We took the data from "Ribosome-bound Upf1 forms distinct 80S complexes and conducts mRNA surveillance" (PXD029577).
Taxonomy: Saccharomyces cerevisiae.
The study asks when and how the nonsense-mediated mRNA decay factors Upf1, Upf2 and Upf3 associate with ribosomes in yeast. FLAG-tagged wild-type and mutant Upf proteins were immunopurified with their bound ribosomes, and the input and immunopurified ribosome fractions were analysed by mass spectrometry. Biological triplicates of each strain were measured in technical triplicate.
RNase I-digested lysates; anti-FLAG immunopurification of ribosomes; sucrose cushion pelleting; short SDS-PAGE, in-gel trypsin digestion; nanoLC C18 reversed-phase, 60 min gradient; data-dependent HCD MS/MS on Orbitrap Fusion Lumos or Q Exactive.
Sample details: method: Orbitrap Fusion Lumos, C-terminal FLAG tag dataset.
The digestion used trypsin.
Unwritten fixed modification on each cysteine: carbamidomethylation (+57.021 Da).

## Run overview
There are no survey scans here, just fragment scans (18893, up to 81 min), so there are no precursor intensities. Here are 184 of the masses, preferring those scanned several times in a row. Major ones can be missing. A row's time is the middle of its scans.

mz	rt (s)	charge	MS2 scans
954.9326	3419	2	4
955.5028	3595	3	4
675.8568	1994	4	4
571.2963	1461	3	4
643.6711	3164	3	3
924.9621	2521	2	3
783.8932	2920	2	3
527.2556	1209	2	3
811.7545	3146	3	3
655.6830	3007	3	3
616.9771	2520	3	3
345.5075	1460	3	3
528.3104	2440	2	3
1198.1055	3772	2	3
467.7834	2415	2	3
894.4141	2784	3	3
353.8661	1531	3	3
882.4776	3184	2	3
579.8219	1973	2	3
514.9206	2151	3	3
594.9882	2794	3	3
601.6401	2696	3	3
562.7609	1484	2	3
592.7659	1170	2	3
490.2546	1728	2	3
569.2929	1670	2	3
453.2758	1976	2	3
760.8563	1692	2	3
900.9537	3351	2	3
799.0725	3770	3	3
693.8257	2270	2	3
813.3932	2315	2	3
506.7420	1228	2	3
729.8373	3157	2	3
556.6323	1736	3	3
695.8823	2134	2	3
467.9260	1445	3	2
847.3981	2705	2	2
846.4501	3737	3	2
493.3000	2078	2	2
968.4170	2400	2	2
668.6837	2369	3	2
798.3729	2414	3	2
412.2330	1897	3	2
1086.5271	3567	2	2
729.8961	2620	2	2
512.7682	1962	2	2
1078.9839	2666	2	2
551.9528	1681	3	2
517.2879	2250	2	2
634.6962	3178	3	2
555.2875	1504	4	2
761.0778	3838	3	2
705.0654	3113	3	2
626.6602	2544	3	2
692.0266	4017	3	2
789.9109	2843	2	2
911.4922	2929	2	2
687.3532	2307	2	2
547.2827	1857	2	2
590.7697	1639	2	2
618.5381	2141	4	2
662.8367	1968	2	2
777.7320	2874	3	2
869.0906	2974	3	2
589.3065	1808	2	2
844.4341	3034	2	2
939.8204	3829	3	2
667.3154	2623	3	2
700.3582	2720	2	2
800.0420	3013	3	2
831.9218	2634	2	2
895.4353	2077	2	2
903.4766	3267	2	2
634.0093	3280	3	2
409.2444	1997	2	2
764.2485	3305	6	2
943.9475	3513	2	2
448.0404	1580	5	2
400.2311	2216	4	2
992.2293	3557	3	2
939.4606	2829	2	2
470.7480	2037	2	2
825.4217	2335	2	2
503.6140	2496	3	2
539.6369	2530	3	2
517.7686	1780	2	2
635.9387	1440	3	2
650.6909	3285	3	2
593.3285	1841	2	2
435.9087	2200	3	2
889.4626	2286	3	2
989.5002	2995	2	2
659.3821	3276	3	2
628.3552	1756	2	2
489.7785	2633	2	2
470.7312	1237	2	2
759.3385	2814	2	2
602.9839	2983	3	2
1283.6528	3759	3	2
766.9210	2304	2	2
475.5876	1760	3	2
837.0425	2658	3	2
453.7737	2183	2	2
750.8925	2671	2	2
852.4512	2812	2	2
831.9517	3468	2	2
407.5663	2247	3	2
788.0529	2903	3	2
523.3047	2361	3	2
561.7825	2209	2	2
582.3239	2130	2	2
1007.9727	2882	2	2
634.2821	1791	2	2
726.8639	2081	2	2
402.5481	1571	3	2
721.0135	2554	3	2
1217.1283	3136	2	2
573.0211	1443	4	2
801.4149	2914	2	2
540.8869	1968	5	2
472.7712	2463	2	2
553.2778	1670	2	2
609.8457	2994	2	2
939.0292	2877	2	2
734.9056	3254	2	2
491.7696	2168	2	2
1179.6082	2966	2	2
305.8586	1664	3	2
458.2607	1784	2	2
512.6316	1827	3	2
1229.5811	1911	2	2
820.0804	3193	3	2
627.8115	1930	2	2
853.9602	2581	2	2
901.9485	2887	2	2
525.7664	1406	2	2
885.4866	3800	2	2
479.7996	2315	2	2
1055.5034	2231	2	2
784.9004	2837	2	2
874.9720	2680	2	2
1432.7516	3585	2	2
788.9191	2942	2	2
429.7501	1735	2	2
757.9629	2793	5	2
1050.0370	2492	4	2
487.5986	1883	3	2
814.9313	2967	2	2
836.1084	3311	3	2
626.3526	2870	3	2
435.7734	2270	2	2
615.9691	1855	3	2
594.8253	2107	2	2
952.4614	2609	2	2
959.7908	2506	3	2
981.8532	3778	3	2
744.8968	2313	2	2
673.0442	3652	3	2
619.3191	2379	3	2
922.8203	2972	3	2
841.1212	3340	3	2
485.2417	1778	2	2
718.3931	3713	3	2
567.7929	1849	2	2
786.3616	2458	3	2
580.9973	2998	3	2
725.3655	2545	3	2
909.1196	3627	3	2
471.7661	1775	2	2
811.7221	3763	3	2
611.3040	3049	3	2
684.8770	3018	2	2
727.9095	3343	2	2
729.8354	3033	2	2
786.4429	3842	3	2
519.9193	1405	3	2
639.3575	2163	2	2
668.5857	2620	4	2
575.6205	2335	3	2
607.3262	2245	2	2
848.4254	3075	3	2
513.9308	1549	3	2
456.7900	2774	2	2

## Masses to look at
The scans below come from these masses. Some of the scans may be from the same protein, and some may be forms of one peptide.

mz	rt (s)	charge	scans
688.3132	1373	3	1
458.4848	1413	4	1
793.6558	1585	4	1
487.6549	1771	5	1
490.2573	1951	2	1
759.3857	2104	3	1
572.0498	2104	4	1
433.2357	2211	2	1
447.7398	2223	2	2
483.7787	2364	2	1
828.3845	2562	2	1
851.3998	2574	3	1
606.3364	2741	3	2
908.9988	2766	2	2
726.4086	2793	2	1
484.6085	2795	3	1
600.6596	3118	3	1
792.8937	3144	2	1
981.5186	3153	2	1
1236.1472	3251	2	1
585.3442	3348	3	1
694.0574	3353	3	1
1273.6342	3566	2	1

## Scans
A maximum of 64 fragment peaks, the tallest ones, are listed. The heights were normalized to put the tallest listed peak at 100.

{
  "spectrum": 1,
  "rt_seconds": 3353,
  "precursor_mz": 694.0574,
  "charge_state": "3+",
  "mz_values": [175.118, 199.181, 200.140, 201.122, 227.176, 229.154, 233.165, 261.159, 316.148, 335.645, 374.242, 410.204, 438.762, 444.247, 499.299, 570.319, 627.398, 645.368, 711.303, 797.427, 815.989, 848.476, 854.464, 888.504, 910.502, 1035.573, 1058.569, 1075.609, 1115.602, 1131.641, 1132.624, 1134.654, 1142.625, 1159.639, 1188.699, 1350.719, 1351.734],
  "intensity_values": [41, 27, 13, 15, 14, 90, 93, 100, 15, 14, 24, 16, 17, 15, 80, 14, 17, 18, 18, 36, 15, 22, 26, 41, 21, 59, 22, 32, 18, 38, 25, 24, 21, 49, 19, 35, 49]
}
Match: IFLISGVSEVFNFKPQVR, almost certain, 99%
Protein: m7GpppN-mRNA hydrolase (DCP2, P53550)
Peak assignments:
y1	175.118
y4	499.299
y5	627.398
y7	888.504
y8	1035.573
y9	1134.654
y11	1350.719
y14²⁺	797.427
y16²⁺	910.502
b2	261.159
b3	374.242
a2	233.165
int. LI-CO	199.181
int. IS	201.122
int. LI	227.176
int. VSE	316.148

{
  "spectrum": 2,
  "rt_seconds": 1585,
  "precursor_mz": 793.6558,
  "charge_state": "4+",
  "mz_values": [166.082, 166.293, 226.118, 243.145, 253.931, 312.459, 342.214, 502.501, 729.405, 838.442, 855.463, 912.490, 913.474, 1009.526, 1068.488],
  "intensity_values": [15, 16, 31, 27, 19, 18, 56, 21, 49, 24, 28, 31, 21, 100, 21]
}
Match: NKVPQISTNQSHPSAVSTANTPGPSPNEALK, about even, 60%
Protein: Protein STE50 (STE50, P25344), if the peptide is right
Peak assignments:
y8	855.463
y9	912.490
y10	1009.526
b2	243.145
b3	342.214
y8-NH3	838.442
b2-NH3	226.118

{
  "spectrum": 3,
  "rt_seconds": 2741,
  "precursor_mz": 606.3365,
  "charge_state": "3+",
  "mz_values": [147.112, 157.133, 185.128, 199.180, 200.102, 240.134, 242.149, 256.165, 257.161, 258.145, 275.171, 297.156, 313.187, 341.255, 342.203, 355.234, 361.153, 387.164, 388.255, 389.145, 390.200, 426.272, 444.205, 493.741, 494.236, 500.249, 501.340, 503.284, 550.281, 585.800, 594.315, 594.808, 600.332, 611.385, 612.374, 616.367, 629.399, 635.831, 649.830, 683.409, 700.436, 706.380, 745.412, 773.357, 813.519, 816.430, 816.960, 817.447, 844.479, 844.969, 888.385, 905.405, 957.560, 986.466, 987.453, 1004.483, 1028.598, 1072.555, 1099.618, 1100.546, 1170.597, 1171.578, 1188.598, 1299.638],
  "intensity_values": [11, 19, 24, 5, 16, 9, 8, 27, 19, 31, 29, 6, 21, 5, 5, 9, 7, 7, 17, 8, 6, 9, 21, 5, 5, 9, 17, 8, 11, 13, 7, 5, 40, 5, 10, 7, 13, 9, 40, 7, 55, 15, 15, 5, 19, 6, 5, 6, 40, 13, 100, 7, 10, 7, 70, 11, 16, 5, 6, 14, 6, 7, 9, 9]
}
Match: QGGYLRDDVIAQLIQK, almost certain, 99%
Protein: Nucleolar protein 9 (NOP9, P47077)
Peak assignments:
y1	147.112
y2	275.171
y3	388.255
y4	501.340
y5	629.399
y6	700.436
y7	813.519
y15²⁺	844.969
b8	905.405
b9	1004.483
b11	1188.598
b11²⁺	594.808
y2-H2O	257.161
y2-NH3	258.145
y5-NH3	612.374
y6-NH3	683.409
y6-NH3²⁺	342.203
b4-NH3	389.145
b7-NH3	773.357
b8-NH3	888.385
b8-H2O²⁺	444.205
b9-H2O	986.466
b9-NH3	987.453
b9-H2O²⁺	493.741
b9-NH3²⁺	494.236
b10-NH3	1100.546
b10-H2O²⁺	550.281
b11-H2O	1170.597
b11-NH3	1171.578
b11-H2O²⁺	585.800
b12-NH3	1299.638
b12-H2O²⁺	649.830
prec-H2O³⁺	600.332
int. IA-CO	157.133
int. IA	185.128
int. AQ	200.102
int. QL	242.149
int. IAQ	313.187
int. QLI	355.234
int. RDD	387.164
int. IAQL	426.272
int. LRDD	500.249

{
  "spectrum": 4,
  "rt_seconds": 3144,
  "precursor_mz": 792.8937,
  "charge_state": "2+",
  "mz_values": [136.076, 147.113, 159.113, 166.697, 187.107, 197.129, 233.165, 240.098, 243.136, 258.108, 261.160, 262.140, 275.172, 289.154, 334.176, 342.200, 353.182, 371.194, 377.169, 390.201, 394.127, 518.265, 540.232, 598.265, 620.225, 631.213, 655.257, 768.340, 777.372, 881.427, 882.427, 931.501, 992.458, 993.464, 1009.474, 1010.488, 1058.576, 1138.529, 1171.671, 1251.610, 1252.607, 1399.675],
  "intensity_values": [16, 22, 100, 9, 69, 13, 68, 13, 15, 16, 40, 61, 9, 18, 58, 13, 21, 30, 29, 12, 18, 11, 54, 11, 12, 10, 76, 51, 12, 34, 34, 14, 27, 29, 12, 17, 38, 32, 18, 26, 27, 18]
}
Match: SVFLEQLIDYDDK, almost certain, 99%
Protein: Nucleolar protein 9 (NOP9, P47077)
Peak assignments:
y1	147.113
y2	262.140
y3	377.169
y4	540.232
y5	655.257
y6	768.340
y7	881.427
y8	1009.474
y9	1138.529
y10	1251.610
b2	187.107
b3	334.176
y8-NH3	992.458
a2	159.113
int. FL-CO	233.165
int. EQ-H2O	240.098
int. LE	243.136
int. EQ	258.108
int. FL	261.160
int. LID	342.200
int. LEQ-H2O	353.182
int. LEQ	371.194
int. FLE	390.201
int. DYD	394.127
Y immonium	136.076
y7 13C	882.427
y8-NH3 13C	993.464
y10 13C	1252.607

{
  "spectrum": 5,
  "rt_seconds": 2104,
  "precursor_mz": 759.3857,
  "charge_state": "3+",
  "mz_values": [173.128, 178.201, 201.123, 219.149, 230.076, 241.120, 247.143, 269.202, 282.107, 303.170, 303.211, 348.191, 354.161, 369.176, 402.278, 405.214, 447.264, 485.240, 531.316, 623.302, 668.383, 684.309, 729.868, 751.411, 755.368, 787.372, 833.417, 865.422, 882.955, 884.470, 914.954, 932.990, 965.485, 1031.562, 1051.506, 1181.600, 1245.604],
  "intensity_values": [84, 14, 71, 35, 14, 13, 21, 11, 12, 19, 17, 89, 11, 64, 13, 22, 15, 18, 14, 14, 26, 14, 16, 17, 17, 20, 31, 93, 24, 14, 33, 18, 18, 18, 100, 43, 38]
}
Match: unassigned

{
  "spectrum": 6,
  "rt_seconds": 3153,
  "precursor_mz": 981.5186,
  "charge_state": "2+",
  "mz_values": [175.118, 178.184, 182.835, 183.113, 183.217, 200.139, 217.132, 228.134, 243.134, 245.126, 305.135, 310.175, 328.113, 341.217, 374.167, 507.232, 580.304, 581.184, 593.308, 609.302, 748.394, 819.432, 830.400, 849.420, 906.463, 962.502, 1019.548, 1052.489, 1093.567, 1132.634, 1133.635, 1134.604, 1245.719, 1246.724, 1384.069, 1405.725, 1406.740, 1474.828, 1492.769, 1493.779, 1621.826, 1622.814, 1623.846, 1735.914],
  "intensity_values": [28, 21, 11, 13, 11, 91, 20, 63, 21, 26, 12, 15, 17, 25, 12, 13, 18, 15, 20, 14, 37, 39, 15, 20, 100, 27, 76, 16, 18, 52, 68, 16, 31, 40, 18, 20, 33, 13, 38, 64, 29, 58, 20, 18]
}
Match: NILESCLLLSASTLGNTR, almost certain, 99%
Protein: Nucleolar protein 9 (NOP9, P47077)
Peak assignments:
y1	175.118
y7	748.394
y8	819.432
y9	906.463
y10	1019.548
y11	1132.634
y12	1245.719
y13	1405.725
y14	1492.769
y15	1621.826
b2	228.134
b3	341.217
b7	830.400
a2	200.139
int. LE	243.134
y11 13C	1133.635
y12 13C	1246.724
y13 13C	1406.740
y14 13C	1493.779

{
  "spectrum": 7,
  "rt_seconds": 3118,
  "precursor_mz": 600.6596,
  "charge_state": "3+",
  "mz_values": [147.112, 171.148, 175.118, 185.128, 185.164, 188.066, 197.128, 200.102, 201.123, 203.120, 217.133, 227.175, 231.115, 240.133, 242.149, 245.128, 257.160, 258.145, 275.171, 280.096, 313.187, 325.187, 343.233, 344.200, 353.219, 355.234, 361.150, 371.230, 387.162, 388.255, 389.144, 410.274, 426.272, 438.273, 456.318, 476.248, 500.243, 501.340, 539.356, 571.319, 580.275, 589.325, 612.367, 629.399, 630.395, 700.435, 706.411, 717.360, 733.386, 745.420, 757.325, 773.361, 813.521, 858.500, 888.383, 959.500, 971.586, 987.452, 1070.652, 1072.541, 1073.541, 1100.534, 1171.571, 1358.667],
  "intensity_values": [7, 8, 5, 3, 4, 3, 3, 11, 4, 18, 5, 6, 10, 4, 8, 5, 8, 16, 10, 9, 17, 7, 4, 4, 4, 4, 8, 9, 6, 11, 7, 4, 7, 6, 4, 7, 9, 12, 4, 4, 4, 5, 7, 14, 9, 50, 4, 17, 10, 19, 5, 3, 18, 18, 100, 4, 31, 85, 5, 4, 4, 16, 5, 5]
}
Relative to scan 3, this peptide measures about 17.03 Da lighter. The peaks in common include scan 3's y1, y2, y3, y4, y5, y6 and y7. Moved by the same mass: that scan's b8 to 888.383, b9 to 987.452, b11 to 1171.571.
Match: (pyro)-QGGYLRDDVIAQLIQK, almost certain, 99%
Protein: Nucleolar protein 9 (NOP9, P47077)
Peak assignments:
y1	147.112
y2	275.171
y3	388.255
y4	501.340
y5	629.399
y6	700.435
y7	813.521
y12²⁺	706.411
b4	389.144
b7	773.361
b8	888.383
b9	987.452
b10	1100.534
b11	1171.571
y2-H2O	257.160
y2-NH3	258.145
y3-NH3	371.230
y5-NH3	612.367
a4	361.150
a10	1072.541
int. IA	185.128
int. AQ	200.102
int. LI	227.175
int. QL	242.149
int. IAQ	313.187
int. QLI	355.234
int. RDD	387.162
int. IAQL	426.272
int. LRDD	500.243
a10 13C	1073.541

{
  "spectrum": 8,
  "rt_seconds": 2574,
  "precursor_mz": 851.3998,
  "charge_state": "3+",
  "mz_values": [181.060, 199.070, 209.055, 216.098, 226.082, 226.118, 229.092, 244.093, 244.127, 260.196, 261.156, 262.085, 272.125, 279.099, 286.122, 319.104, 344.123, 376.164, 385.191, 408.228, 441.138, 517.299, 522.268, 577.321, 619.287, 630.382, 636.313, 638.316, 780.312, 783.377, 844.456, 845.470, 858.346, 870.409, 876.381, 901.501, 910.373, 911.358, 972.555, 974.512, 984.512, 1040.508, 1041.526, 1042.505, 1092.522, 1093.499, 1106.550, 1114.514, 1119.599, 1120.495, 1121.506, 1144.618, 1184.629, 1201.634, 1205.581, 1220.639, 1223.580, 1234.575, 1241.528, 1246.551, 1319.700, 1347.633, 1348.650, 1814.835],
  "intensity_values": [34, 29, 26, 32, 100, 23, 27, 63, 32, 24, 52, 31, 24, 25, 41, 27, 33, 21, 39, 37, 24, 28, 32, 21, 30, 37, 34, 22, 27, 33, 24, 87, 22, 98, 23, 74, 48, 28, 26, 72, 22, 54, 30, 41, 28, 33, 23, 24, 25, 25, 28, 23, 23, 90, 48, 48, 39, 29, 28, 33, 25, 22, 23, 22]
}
Match: ENYDYSRPLINM(ox)GLSFNNFNK, highly likely, 90%
Protein: Phosphatidylethanolamine N-methyltransferase (CHO2, P05374)
Peak assignments:
y2	261.156
y3	408.228
y4	522.268
y5	636.313
y6	783.377
y7	870.409
y9	1040.508
b2	244.093
y2-NH3	244.127
y5-NH3	619.287
b2-H2O	226.082
b7-H2O	910.373
b7-NH3	911.358
b9-H2O	1120.495
b9-NH3	1121.506
b10-NH3	1234.575
b11-H2O	1347.633
a2	216.098
int. FNN	376.164

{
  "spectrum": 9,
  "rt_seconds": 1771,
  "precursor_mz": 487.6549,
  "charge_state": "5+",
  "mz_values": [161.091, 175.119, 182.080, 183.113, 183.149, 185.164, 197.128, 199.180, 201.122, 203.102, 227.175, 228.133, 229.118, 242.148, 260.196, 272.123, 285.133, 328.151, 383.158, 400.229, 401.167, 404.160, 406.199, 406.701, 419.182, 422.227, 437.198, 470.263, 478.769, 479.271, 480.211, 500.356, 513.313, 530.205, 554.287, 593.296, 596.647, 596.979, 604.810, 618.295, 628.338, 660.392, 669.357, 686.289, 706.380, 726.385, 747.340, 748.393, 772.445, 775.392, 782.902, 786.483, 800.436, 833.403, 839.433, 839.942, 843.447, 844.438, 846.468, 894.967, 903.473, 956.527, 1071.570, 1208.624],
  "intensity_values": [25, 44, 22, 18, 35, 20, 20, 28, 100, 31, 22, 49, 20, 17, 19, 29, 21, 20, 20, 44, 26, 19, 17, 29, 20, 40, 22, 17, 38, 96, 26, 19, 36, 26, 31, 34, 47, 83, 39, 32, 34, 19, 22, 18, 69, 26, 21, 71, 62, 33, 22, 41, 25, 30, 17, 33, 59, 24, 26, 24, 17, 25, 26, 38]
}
Match: STTEPIQLNNKHDLHLRPGTY, almost certain, 99%
Protein: Transposon Ty1-DR6 Gag polyprotein (TY1A-DR6, P0CX70) (or a close relative)
Peak assignments:
y1	182.080
y4	437.198
y5	593.296
y6	706.380
y7	843.447
y7²⁺	422.227
y8	956.527
y8²⁺	478.769
y9	1071.570
y10	1208.624
y10²⁺	604.810
y13²⁺	782.902
y14²⁺	839.433
y15²⁺	903.473
b4	419.182
y8-NH3²⁺	470.263
y15-NH3²⁺	894.967
b3-H2O	272.123
b4-H2O	401.167
a2	161.091
int. TEP	328.151
y14²⁺ 13C	839.942

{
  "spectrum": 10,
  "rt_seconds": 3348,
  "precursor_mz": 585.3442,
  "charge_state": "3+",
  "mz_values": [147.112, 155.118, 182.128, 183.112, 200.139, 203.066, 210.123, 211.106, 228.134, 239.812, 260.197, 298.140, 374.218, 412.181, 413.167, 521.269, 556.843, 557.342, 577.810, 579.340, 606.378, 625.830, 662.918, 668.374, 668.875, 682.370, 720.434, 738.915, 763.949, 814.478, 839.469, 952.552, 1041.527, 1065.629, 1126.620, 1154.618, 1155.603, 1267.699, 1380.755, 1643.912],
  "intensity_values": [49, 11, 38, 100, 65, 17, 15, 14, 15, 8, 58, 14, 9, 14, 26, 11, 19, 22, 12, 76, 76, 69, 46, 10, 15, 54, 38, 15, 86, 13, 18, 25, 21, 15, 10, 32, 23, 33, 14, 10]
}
Match: QVSDIVNRIENIIIK, almost certain, 99%
Protein: Phosphatidylethanolamine N-methyltransferase (CHO2, P05374)
Peak assignments:
y1	147.112
y2	260.197
y9²⁺	556.843
y10²⁺	606.378
y11²⁺	662.918
y12²⁺	720.434
y13²⁺	763.949
b2	228.134
b10	1154.618
b10²⁺	577.810
b2-H2O	210.123
b2-NH3	211.106
b3-NH3	298.140
b4-H2O	412.181
b4-NH3	413.167
b11-H2O²⁺	625.830
b12-H2O²⁺	682.370
b13-H2O²⁺	738.915
a2	200.139
a10	1126.620
prec-H2O³⁺	579.340
int. SD	203.066
y9²⁺ 13C	557.342

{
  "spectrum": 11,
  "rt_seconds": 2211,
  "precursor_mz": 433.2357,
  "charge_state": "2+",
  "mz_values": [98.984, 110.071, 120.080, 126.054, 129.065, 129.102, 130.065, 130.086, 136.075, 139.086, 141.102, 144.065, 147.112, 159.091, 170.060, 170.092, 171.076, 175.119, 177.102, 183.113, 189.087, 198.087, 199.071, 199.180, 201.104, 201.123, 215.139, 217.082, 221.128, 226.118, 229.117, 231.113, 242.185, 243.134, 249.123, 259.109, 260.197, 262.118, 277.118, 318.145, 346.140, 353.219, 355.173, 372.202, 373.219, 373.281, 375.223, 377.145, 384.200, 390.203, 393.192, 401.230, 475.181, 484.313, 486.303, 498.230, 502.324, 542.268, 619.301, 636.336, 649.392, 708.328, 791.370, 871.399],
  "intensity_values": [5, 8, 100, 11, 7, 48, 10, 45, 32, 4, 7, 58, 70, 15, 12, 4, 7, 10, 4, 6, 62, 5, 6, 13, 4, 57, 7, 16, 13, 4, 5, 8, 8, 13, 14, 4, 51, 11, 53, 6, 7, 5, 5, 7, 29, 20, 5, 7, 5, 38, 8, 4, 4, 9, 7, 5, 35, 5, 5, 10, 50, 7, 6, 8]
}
Match: DTFELIK, highly likely, 85%
Peak assignments:
y1	147.112
y2	260.197
y3	373.281
y4	502.324
y5	649.392
b2	217.082
y1-H2O	129.102
y1-NH3	130.086
y2-H2O	242.185
y4-H2O	484.313
b2-H2O	199.071
b3-H2O	346.140
b4-H2O	475.181
a2	189.087
int. EL-CO	215.139
int. TF-CO	221.128
int. TF-H2O	231.113
int. EL	243.134
int. TF	249.123
int. FE-H2O	259.109
int. FE	277.118
int. FEL	390.203
F immonium	120.080

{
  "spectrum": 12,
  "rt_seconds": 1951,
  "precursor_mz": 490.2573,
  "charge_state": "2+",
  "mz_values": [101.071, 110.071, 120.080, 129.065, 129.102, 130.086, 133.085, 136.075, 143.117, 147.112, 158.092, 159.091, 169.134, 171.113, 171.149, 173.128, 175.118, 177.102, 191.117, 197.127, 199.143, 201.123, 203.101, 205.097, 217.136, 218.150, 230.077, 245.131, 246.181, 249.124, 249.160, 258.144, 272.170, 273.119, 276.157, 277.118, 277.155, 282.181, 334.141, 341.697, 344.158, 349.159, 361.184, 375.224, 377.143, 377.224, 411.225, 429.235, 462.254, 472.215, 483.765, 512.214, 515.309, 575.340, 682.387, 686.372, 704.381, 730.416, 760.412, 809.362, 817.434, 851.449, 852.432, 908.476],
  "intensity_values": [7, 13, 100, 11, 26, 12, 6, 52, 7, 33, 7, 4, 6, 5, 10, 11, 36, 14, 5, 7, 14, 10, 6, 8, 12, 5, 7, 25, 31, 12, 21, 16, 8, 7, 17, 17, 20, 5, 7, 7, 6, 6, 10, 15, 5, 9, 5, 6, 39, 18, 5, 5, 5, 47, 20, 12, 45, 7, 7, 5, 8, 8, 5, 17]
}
Match: AGFEISVEK, almost certain, 99%
Protein: Ataxin-10 homolog (CTR86, P25355)
Peak assignments:
y1	147.112
y2	276.157
y3	375.224
y4	462.254
y5	575.340
y6	704.381
y7	851.449
y8	908.476
b2	129.065
y1-H2O	129.102
y1-NH3	130.086
y2-H2O	258.144
y6-H2O	686.372
a2	101.071
int. IS-CO	173.128
int. GF-CO	177.102
int. IS	201.123
int. GF	205.097
int. FE-CO	249.124
int. FE	277.118
int. GFE	334.141
int. EISV	429.235
F immonium	120.080

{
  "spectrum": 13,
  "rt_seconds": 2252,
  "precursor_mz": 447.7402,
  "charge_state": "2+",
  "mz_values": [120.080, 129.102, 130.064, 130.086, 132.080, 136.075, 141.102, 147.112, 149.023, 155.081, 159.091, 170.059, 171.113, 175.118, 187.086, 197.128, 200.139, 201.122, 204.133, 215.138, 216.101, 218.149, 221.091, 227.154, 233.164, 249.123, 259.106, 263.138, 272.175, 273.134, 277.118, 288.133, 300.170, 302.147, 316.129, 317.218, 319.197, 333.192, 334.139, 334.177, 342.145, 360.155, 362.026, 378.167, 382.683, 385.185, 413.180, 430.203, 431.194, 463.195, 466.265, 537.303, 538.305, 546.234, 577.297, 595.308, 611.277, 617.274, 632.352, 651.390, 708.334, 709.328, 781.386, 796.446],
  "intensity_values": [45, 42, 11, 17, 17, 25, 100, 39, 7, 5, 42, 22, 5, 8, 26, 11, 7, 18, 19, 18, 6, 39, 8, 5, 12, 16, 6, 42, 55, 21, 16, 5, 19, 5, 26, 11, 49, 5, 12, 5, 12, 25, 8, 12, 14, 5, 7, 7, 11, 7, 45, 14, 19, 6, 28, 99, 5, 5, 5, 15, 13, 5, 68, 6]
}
Match: LWEFTAK, almost certain, 99%
Protein: Nucleolar protein 9 (NOP9, P47077)
Peak assignments:
y1	147.112
y2	218.149
y3	319.197
y4	466.265
y5	595.308
y6	781.386
b2	300.170
y1-H2O	129.102
y1-NH3	130.086
y2-H2O	200.139
y2-NH3	201.122
y5-H2O	577.297
y6-NH3²⁺	382.683
a2	272.175
int. FT	249.123
int. EF-H2O	259.106
int. EF	277.118
int. WE-CO	288.133
int. WE	316.129
int. EFT-H2O	360.155
int. EFT	378.167
int. WEF	463.195
F immonium	120.080
W immonium	159.091

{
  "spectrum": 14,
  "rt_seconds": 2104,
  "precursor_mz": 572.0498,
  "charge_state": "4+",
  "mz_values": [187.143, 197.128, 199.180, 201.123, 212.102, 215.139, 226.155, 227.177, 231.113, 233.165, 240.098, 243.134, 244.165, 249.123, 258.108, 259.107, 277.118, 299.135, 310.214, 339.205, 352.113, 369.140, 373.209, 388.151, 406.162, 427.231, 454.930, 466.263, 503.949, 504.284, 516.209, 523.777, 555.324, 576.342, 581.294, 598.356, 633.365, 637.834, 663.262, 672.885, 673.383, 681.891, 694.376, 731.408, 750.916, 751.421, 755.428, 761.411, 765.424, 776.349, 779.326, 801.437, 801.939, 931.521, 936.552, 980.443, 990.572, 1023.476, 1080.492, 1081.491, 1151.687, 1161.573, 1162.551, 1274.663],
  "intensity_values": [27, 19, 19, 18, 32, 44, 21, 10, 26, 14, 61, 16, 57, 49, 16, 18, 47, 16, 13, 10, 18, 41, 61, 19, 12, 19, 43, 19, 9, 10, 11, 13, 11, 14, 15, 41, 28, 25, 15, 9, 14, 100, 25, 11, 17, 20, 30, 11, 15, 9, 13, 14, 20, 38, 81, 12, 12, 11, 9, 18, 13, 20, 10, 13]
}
Match: EQEFEIFPNSKPLQPKPEK, almost certain, 98%
Protein: Nucleolar protein 9 (NOP9, P47077)
Peak assignments:
y3	373.209
y5	598.356
y8	936.552
y10	1151.687
y10²⁺	576.342
y11²⁺	633.365
y12²⁺	681.891
y12³⁺	454.930
y13²⁺	755.428
y13³⁺	503.949
b2	258.108
b5	663.262
b6	776.349
y12-H2O²⁺	672.885
y12-NH3²⁺	673.383
b2-H2O	240.098
b3-H2O	369.140
b4-H2O	516.209
int. PNS	299.135
int. PLQ	339.205
int. EFE-H2O	388.151
int. EFE	406.162
int. PNSK	427.231
y13³⁺ 13C	504.284

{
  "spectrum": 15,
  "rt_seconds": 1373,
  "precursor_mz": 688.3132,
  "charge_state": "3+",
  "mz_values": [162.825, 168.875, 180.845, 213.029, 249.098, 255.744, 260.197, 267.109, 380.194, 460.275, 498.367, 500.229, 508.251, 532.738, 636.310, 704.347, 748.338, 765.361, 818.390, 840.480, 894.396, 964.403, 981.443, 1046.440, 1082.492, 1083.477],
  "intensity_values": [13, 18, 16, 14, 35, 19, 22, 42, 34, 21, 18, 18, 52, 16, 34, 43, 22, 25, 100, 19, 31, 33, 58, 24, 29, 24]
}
Match: EHIQQEESTYNDEAEIK, almost certain, 99%
Protein: Nucleolar protein 9 (NOP9, P47077)
Peak assignments:
y2	260.197
y4	460.275
y6	704.347
y7	818.390
b2	267.109
b3	380.194
b4	508.251
b5	636.310
b6	765.361
b7	894.396
b2-H2O	249.098
b8-NH3	964.403
b9-H2O²⁺	532.738

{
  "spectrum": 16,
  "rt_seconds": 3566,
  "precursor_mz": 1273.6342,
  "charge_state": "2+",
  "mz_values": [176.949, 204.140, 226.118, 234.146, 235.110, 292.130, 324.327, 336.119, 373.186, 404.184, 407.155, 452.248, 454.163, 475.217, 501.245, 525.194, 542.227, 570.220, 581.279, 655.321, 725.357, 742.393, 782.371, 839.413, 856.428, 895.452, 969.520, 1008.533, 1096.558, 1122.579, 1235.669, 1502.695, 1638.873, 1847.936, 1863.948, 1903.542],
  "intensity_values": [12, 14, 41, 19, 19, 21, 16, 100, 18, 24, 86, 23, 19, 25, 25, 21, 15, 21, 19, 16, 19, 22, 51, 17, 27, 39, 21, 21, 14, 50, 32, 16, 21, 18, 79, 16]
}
Match: DGYAYLPQFQQLNLLSNEFASK, almost certain, 99%
Protein: DNA primase large subunit (PRI2, P20457)
Peak assignments:
y2	234.146
y4	452.248
y7	782.371
y8	895.452
y9	1008.533
y10	1122.579
y11	1235.669
y14	1638.873
y16	1863.948
b3	336.119
b4	407.155
b5	570.220
a5	542.227
int. PQ	226.118
int. YA	235.110
int. GYA	292.130
int. PQF	373.186
int. PQFQ	501.245
int. PQFQQL	742.393

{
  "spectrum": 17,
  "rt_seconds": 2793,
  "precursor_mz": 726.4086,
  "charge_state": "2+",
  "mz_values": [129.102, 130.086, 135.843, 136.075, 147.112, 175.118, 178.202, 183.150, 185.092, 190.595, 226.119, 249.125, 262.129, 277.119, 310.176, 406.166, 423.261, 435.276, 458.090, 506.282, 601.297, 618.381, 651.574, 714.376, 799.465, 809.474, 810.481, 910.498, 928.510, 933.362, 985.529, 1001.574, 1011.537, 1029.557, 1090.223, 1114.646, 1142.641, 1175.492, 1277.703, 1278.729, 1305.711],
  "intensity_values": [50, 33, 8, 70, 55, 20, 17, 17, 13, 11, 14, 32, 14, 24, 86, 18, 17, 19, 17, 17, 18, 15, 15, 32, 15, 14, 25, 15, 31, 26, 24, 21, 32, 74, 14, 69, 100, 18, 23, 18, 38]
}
Match: SELRDIITTLYK, almost certain, 99%
Protein: Nucleolar protein 9 (NOP9, P47077)
Peak assignments:
y1	147.112
y2	310.176
y3	423.261
y10²⁺	618.381
b5	601.297
b6	714.376
b8	928.510
b9	1029.557
b10	1142.641
b11	1305.711
y1-H2O	129.102
y1-NH3	130.086
b8-H2O	910.498
b9-H2O	1011.537
b9-H2O²⁺	506.282
a10	1114.646
a11	1277.703
Y immonium	136.075

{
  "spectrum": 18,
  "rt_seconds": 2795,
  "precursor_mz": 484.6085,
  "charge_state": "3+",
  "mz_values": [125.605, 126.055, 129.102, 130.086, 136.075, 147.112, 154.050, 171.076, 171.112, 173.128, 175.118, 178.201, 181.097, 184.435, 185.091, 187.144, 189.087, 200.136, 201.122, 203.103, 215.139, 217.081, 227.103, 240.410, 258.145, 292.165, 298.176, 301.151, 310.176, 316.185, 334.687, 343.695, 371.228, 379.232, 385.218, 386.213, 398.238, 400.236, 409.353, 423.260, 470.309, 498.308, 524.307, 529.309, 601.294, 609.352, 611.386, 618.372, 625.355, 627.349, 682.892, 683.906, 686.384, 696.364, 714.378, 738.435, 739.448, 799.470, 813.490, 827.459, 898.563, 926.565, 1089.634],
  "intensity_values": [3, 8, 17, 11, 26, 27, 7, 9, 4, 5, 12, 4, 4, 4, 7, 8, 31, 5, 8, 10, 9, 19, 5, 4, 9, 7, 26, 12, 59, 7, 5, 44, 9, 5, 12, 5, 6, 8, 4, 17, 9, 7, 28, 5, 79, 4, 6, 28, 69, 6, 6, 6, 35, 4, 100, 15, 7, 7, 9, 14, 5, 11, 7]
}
Same neutral mass as scan 17, at another charge and at about the same time. Recurring here: that scan's b5, b6, y1, y2, y3 and y10²⁺.
Match: SELRDIITTLYK, almost certain, 99%
Protein: Nucleolar protein 9 (NOP9, P47077)
Peak assignments:
y1	147.112
y2	310.176
y3	423.260
y4	524.307
y5	625.355
y6	738.435
y10²⁺	618.372
y11²⁺	682.892
b2	217.081
b5	601.294
b5²⁺	301.151
b6	714.378
b7	827.459
y1-H2O	129.102
y1-NH3	130.086
y2-H2O	292.165
b6-H2O	696.364
a2	189.087
a6	686.384
a7	799.470
int. TT-H2O	185.091
int. IT-CO	187.144
int. TT	203.103
int. IT	215.139
int. ITT-H2O	298.176
int. ITT	316.185
int. LRD	385.218
Y immonium	136.075

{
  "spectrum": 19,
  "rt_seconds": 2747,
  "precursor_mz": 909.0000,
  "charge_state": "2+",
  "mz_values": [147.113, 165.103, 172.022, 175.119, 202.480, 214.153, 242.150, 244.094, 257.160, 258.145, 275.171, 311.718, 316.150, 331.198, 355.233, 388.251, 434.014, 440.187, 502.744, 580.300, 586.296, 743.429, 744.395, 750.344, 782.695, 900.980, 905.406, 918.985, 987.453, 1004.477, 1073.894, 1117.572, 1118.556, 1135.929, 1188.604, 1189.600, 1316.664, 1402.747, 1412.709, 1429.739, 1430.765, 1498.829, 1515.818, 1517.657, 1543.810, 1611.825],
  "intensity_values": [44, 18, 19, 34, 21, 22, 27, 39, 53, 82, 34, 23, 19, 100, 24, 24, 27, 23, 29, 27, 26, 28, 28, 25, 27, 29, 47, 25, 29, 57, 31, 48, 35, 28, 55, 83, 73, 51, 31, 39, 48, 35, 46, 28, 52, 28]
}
The same neutral mass as scan 3, at another charge and at about the same time. The peaks in common include scan 3's b8, b9, b11, y1, y2 and y3.
Match: QGGYLRDDVIAQLIQK, almost certain, 99%
Protein: Nucleolar protein 9 (NOP9, P47077)
Peak assignments:
y1	147.113
y2	275.171
y3	388.251
b8	905.406
b9	1004.477
b9²⁺	502.744
b10	1117.572
b11	1188.604
b12	1316.664
b13	1429.739
y2-H2O	257.160
y2-NH3	258.145
b9-NH3	987.453
b11-NH3²⁺	586.296
b13-NH3	1412.709
int. QLI	355.233

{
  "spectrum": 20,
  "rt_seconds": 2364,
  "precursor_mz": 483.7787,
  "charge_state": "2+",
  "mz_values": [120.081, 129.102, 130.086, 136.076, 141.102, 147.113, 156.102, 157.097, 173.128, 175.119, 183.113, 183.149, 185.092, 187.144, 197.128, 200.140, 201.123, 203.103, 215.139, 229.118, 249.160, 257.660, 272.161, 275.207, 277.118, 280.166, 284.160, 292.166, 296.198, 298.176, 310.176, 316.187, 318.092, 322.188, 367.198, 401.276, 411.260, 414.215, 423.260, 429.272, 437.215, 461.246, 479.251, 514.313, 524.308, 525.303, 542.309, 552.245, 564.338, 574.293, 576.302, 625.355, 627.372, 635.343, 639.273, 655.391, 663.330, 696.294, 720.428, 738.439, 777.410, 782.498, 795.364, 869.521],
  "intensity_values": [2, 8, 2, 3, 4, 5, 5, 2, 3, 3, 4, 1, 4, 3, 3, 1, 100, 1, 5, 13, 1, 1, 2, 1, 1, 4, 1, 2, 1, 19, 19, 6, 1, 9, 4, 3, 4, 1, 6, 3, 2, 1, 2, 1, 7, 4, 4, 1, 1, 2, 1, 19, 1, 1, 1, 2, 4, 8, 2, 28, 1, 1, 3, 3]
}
Against scan 17, this peptide measures about 485.26 Da lighter. Shared peaks include scan 17's y1, y2 and y3. Moved by the same mass: that scan's b6 to 229.118 (b2 here).
Match: DIITTLYK, almost certain, 99%
Protein: Nucleolar protein 9 (NOP9, P47077)
Peak assignments:
y1	147.113
y2	310.176
y3	423.260
y4	524.308
y5	625.355
y6	738.439
b2	229.118
y1-H2O	129.102
y1-NH3	130.086
y2-H2O	292.166
y6-H2O	720.428
a2	201.123
int. TT-H2O	185.092
int. IT-CO	187.144
int. IT-H2O	197.128
int. TT	203.103
int. IT	215.139
int. ITT-H2O	298.176
int. ITT	316.187
int. IITT	429.272
int. TTLY	479.251
Y immonium	136.076

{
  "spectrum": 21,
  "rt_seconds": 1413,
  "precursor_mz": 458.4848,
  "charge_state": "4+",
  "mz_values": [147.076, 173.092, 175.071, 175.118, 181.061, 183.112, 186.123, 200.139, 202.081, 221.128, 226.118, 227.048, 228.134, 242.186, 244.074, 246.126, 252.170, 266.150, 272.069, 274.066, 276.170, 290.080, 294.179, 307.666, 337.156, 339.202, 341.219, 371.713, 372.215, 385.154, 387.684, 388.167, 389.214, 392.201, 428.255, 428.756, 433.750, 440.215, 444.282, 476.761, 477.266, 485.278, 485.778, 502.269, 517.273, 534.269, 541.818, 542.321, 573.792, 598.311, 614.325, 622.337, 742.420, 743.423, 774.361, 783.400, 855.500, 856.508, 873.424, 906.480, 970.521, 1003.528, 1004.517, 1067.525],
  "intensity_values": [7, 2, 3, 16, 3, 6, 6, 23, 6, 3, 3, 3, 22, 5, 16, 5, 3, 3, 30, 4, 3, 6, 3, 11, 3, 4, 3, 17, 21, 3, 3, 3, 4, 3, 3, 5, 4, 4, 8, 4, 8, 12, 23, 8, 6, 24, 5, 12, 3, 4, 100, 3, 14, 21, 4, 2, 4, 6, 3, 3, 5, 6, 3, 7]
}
Match: SSNVTFKPPVTHDM(ox)VR, highly likely, 90%
Protein: Phosphatidylethanolamine N-methyltransferase (CHO2, P05374)
Peak assignments:
y1	175.118
y5²⁺	337.156
y6	774.361
y6²⁺	387.684
y7	873.424
y9	1067.525
y9²⁺	534.269
y10²⁺	598.311
b2	175.071
y8-CH4SO	906.480
y9-CH4SO	1003.528
y9-CH4SO²⁺	502.269
a2	147.076

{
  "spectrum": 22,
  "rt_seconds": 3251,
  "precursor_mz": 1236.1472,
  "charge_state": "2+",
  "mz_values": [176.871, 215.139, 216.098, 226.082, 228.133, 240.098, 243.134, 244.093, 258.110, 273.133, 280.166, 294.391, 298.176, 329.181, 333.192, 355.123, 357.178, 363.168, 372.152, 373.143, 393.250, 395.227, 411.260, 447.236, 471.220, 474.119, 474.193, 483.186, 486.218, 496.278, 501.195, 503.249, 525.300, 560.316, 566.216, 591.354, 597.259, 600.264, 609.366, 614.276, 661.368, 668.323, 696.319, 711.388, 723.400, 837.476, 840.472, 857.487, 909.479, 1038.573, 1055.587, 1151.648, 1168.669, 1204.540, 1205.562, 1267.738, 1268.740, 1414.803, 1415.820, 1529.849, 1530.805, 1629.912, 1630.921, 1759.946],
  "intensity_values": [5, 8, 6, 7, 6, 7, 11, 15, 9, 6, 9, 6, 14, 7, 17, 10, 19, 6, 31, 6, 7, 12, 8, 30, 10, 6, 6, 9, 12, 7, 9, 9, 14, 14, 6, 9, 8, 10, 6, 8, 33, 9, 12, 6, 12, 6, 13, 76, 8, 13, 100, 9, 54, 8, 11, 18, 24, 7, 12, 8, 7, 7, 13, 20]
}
Match: IENEQVETNFVLPTPVTLNWK, almost certain, 99%
Protein: Phosphatidylethanolamine N-methyltransferase (CHO2, P05374)
Peak assignments:
y2	333.192
y3	447.236
y4	560.316
y5	661.368
y7	857.487
y9	1055.587
y10	1168.669
y11	1267.738
y12	1414.803
y14	1629.912
b2	243.134
b3	357.178
b4	486.218
b5	614.276
b10	1204.540
y7-NH3	840.472
y9-NH3	1038.573
y10-NH3	1151.648
b5-NH3	597.259
b6-NH3	696.319
a2	215.139
a3	329.181
int. TN	216.098
int. EN-H2O	226.082
int. QV	228.133
int. EQ-H2O	240.098
int. EN	244.093
int. EQ	258.110
int. TPV-H2O	280.166
int. TPV	298.176
int. TNF	363.168
int. NEQ	372.152
int. PTPV	395.227
int. VLPT	411.260
int. NEQV	471.220
int. PTPVT	496.278
int. ENEQ	501.195
int. PVTLN	525.300
y11 13C	1268.740
y14 13C	1630.921

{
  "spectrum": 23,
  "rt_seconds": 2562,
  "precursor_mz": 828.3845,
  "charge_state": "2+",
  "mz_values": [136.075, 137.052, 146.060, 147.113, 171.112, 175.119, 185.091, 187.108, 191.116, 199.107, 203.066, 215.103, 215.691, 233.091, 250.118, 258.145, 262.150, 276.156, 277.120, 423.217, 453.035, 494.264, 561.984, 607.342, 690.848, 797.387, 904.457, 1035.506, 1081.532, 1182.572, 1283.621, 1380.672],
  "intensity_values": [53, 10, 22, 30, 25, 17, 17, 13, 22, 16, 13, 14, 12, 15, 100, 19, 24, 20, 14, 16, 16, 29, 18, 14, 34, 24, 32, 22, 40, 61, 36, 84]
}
Match: VDSDGFMNSLNSIEK, highly likely, 90%
Protein: Acyl-protein thioesterase 1 (YLR118C, Q12354)
Peak assignments:
y1	147.113
y2	276.156
y8	904.457
y9	1035.506
y10	1182.572
b2	215.103
y2-H2O	258.145
a2	187.108

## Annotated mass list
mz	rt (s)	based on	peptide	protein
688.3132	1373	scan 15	EHIQQEESTYNDEAEIK	NOP9
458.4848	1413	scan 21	SSNVTFKPPVTHDM(ox)VR	CHO2
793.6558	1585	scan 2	NKVPQISTNQSHPSAVSTANTPGPSPNEALK (uncertain)	STE50, if the peptide is right
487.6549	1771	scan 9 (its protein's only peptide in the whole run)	STTEPIQLNNKHDLHLRPGTY	TY1A-DR6 (or a close relative) (rests on one peptide)
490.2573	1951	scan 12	AGFEISVEK	CTR86
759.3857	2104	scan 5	not assigned	-
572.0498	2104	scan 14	EQEFEIFPNSKPLQPKPEK	NOP9
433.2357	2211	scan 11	DTFELIK	-
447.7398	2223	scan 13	LWEFTAK	NOP9
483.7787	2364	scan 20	DIITTLYK	NOP9
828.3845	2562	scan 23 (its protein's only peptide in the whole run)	VDSDGFMNSLNSIEK	YLR118C (rests on one peptide)
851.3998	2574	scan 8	ENYDYSRPLINM(ox)GLSFNNFNK	CHO2
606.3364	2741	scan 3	QGGYLRDDVIAQLIQK	NOP9
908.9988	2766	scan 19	QGGYLRDDVIAQLIQK	NOP9
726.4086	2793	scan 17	SELRDIITTLYK	NOP9
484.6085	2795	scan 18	SELRDIITTLYK	NOP9
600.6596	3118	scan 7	(pyro)-QGGYLRDDVIAQLIQK	NOP9
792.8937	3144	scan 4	SVFLEQLIDYDDK	NOP9
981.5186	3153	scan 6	NILESCLLLSASTLGNTR	NOP9
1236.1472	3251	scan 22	IENEQVETNFVLPTPVTLNWK	CHO2
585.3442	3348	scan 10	QVSDIVNRIENIIIK	CHO2
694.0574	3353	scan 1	IFLISGVSEVFNFKPQVR	DCP2
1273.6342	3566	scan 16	DGYAYLPQFQQLNLLSNEFASK	PRI2

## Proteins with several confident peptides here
- Scans 3, 4, 6, 7, 13, 14, 15, 17, 18, 19 and 20: 8 peptides of Nucleolar protein 9 (NOP9, P47077). These scans cover residues 29-45, 260-271, 434-449, 459-476, 488-500, 571-577 and 627-645 of its 666 residues.
- Scans 8, 10, 21 and 22: 4 peptides of Phosphatidylethanolamine N-methyltransferase (CHO2, P05374). These scans cover residues 30-45, 340-360, 596-610 and 659-679 of its 869 residues.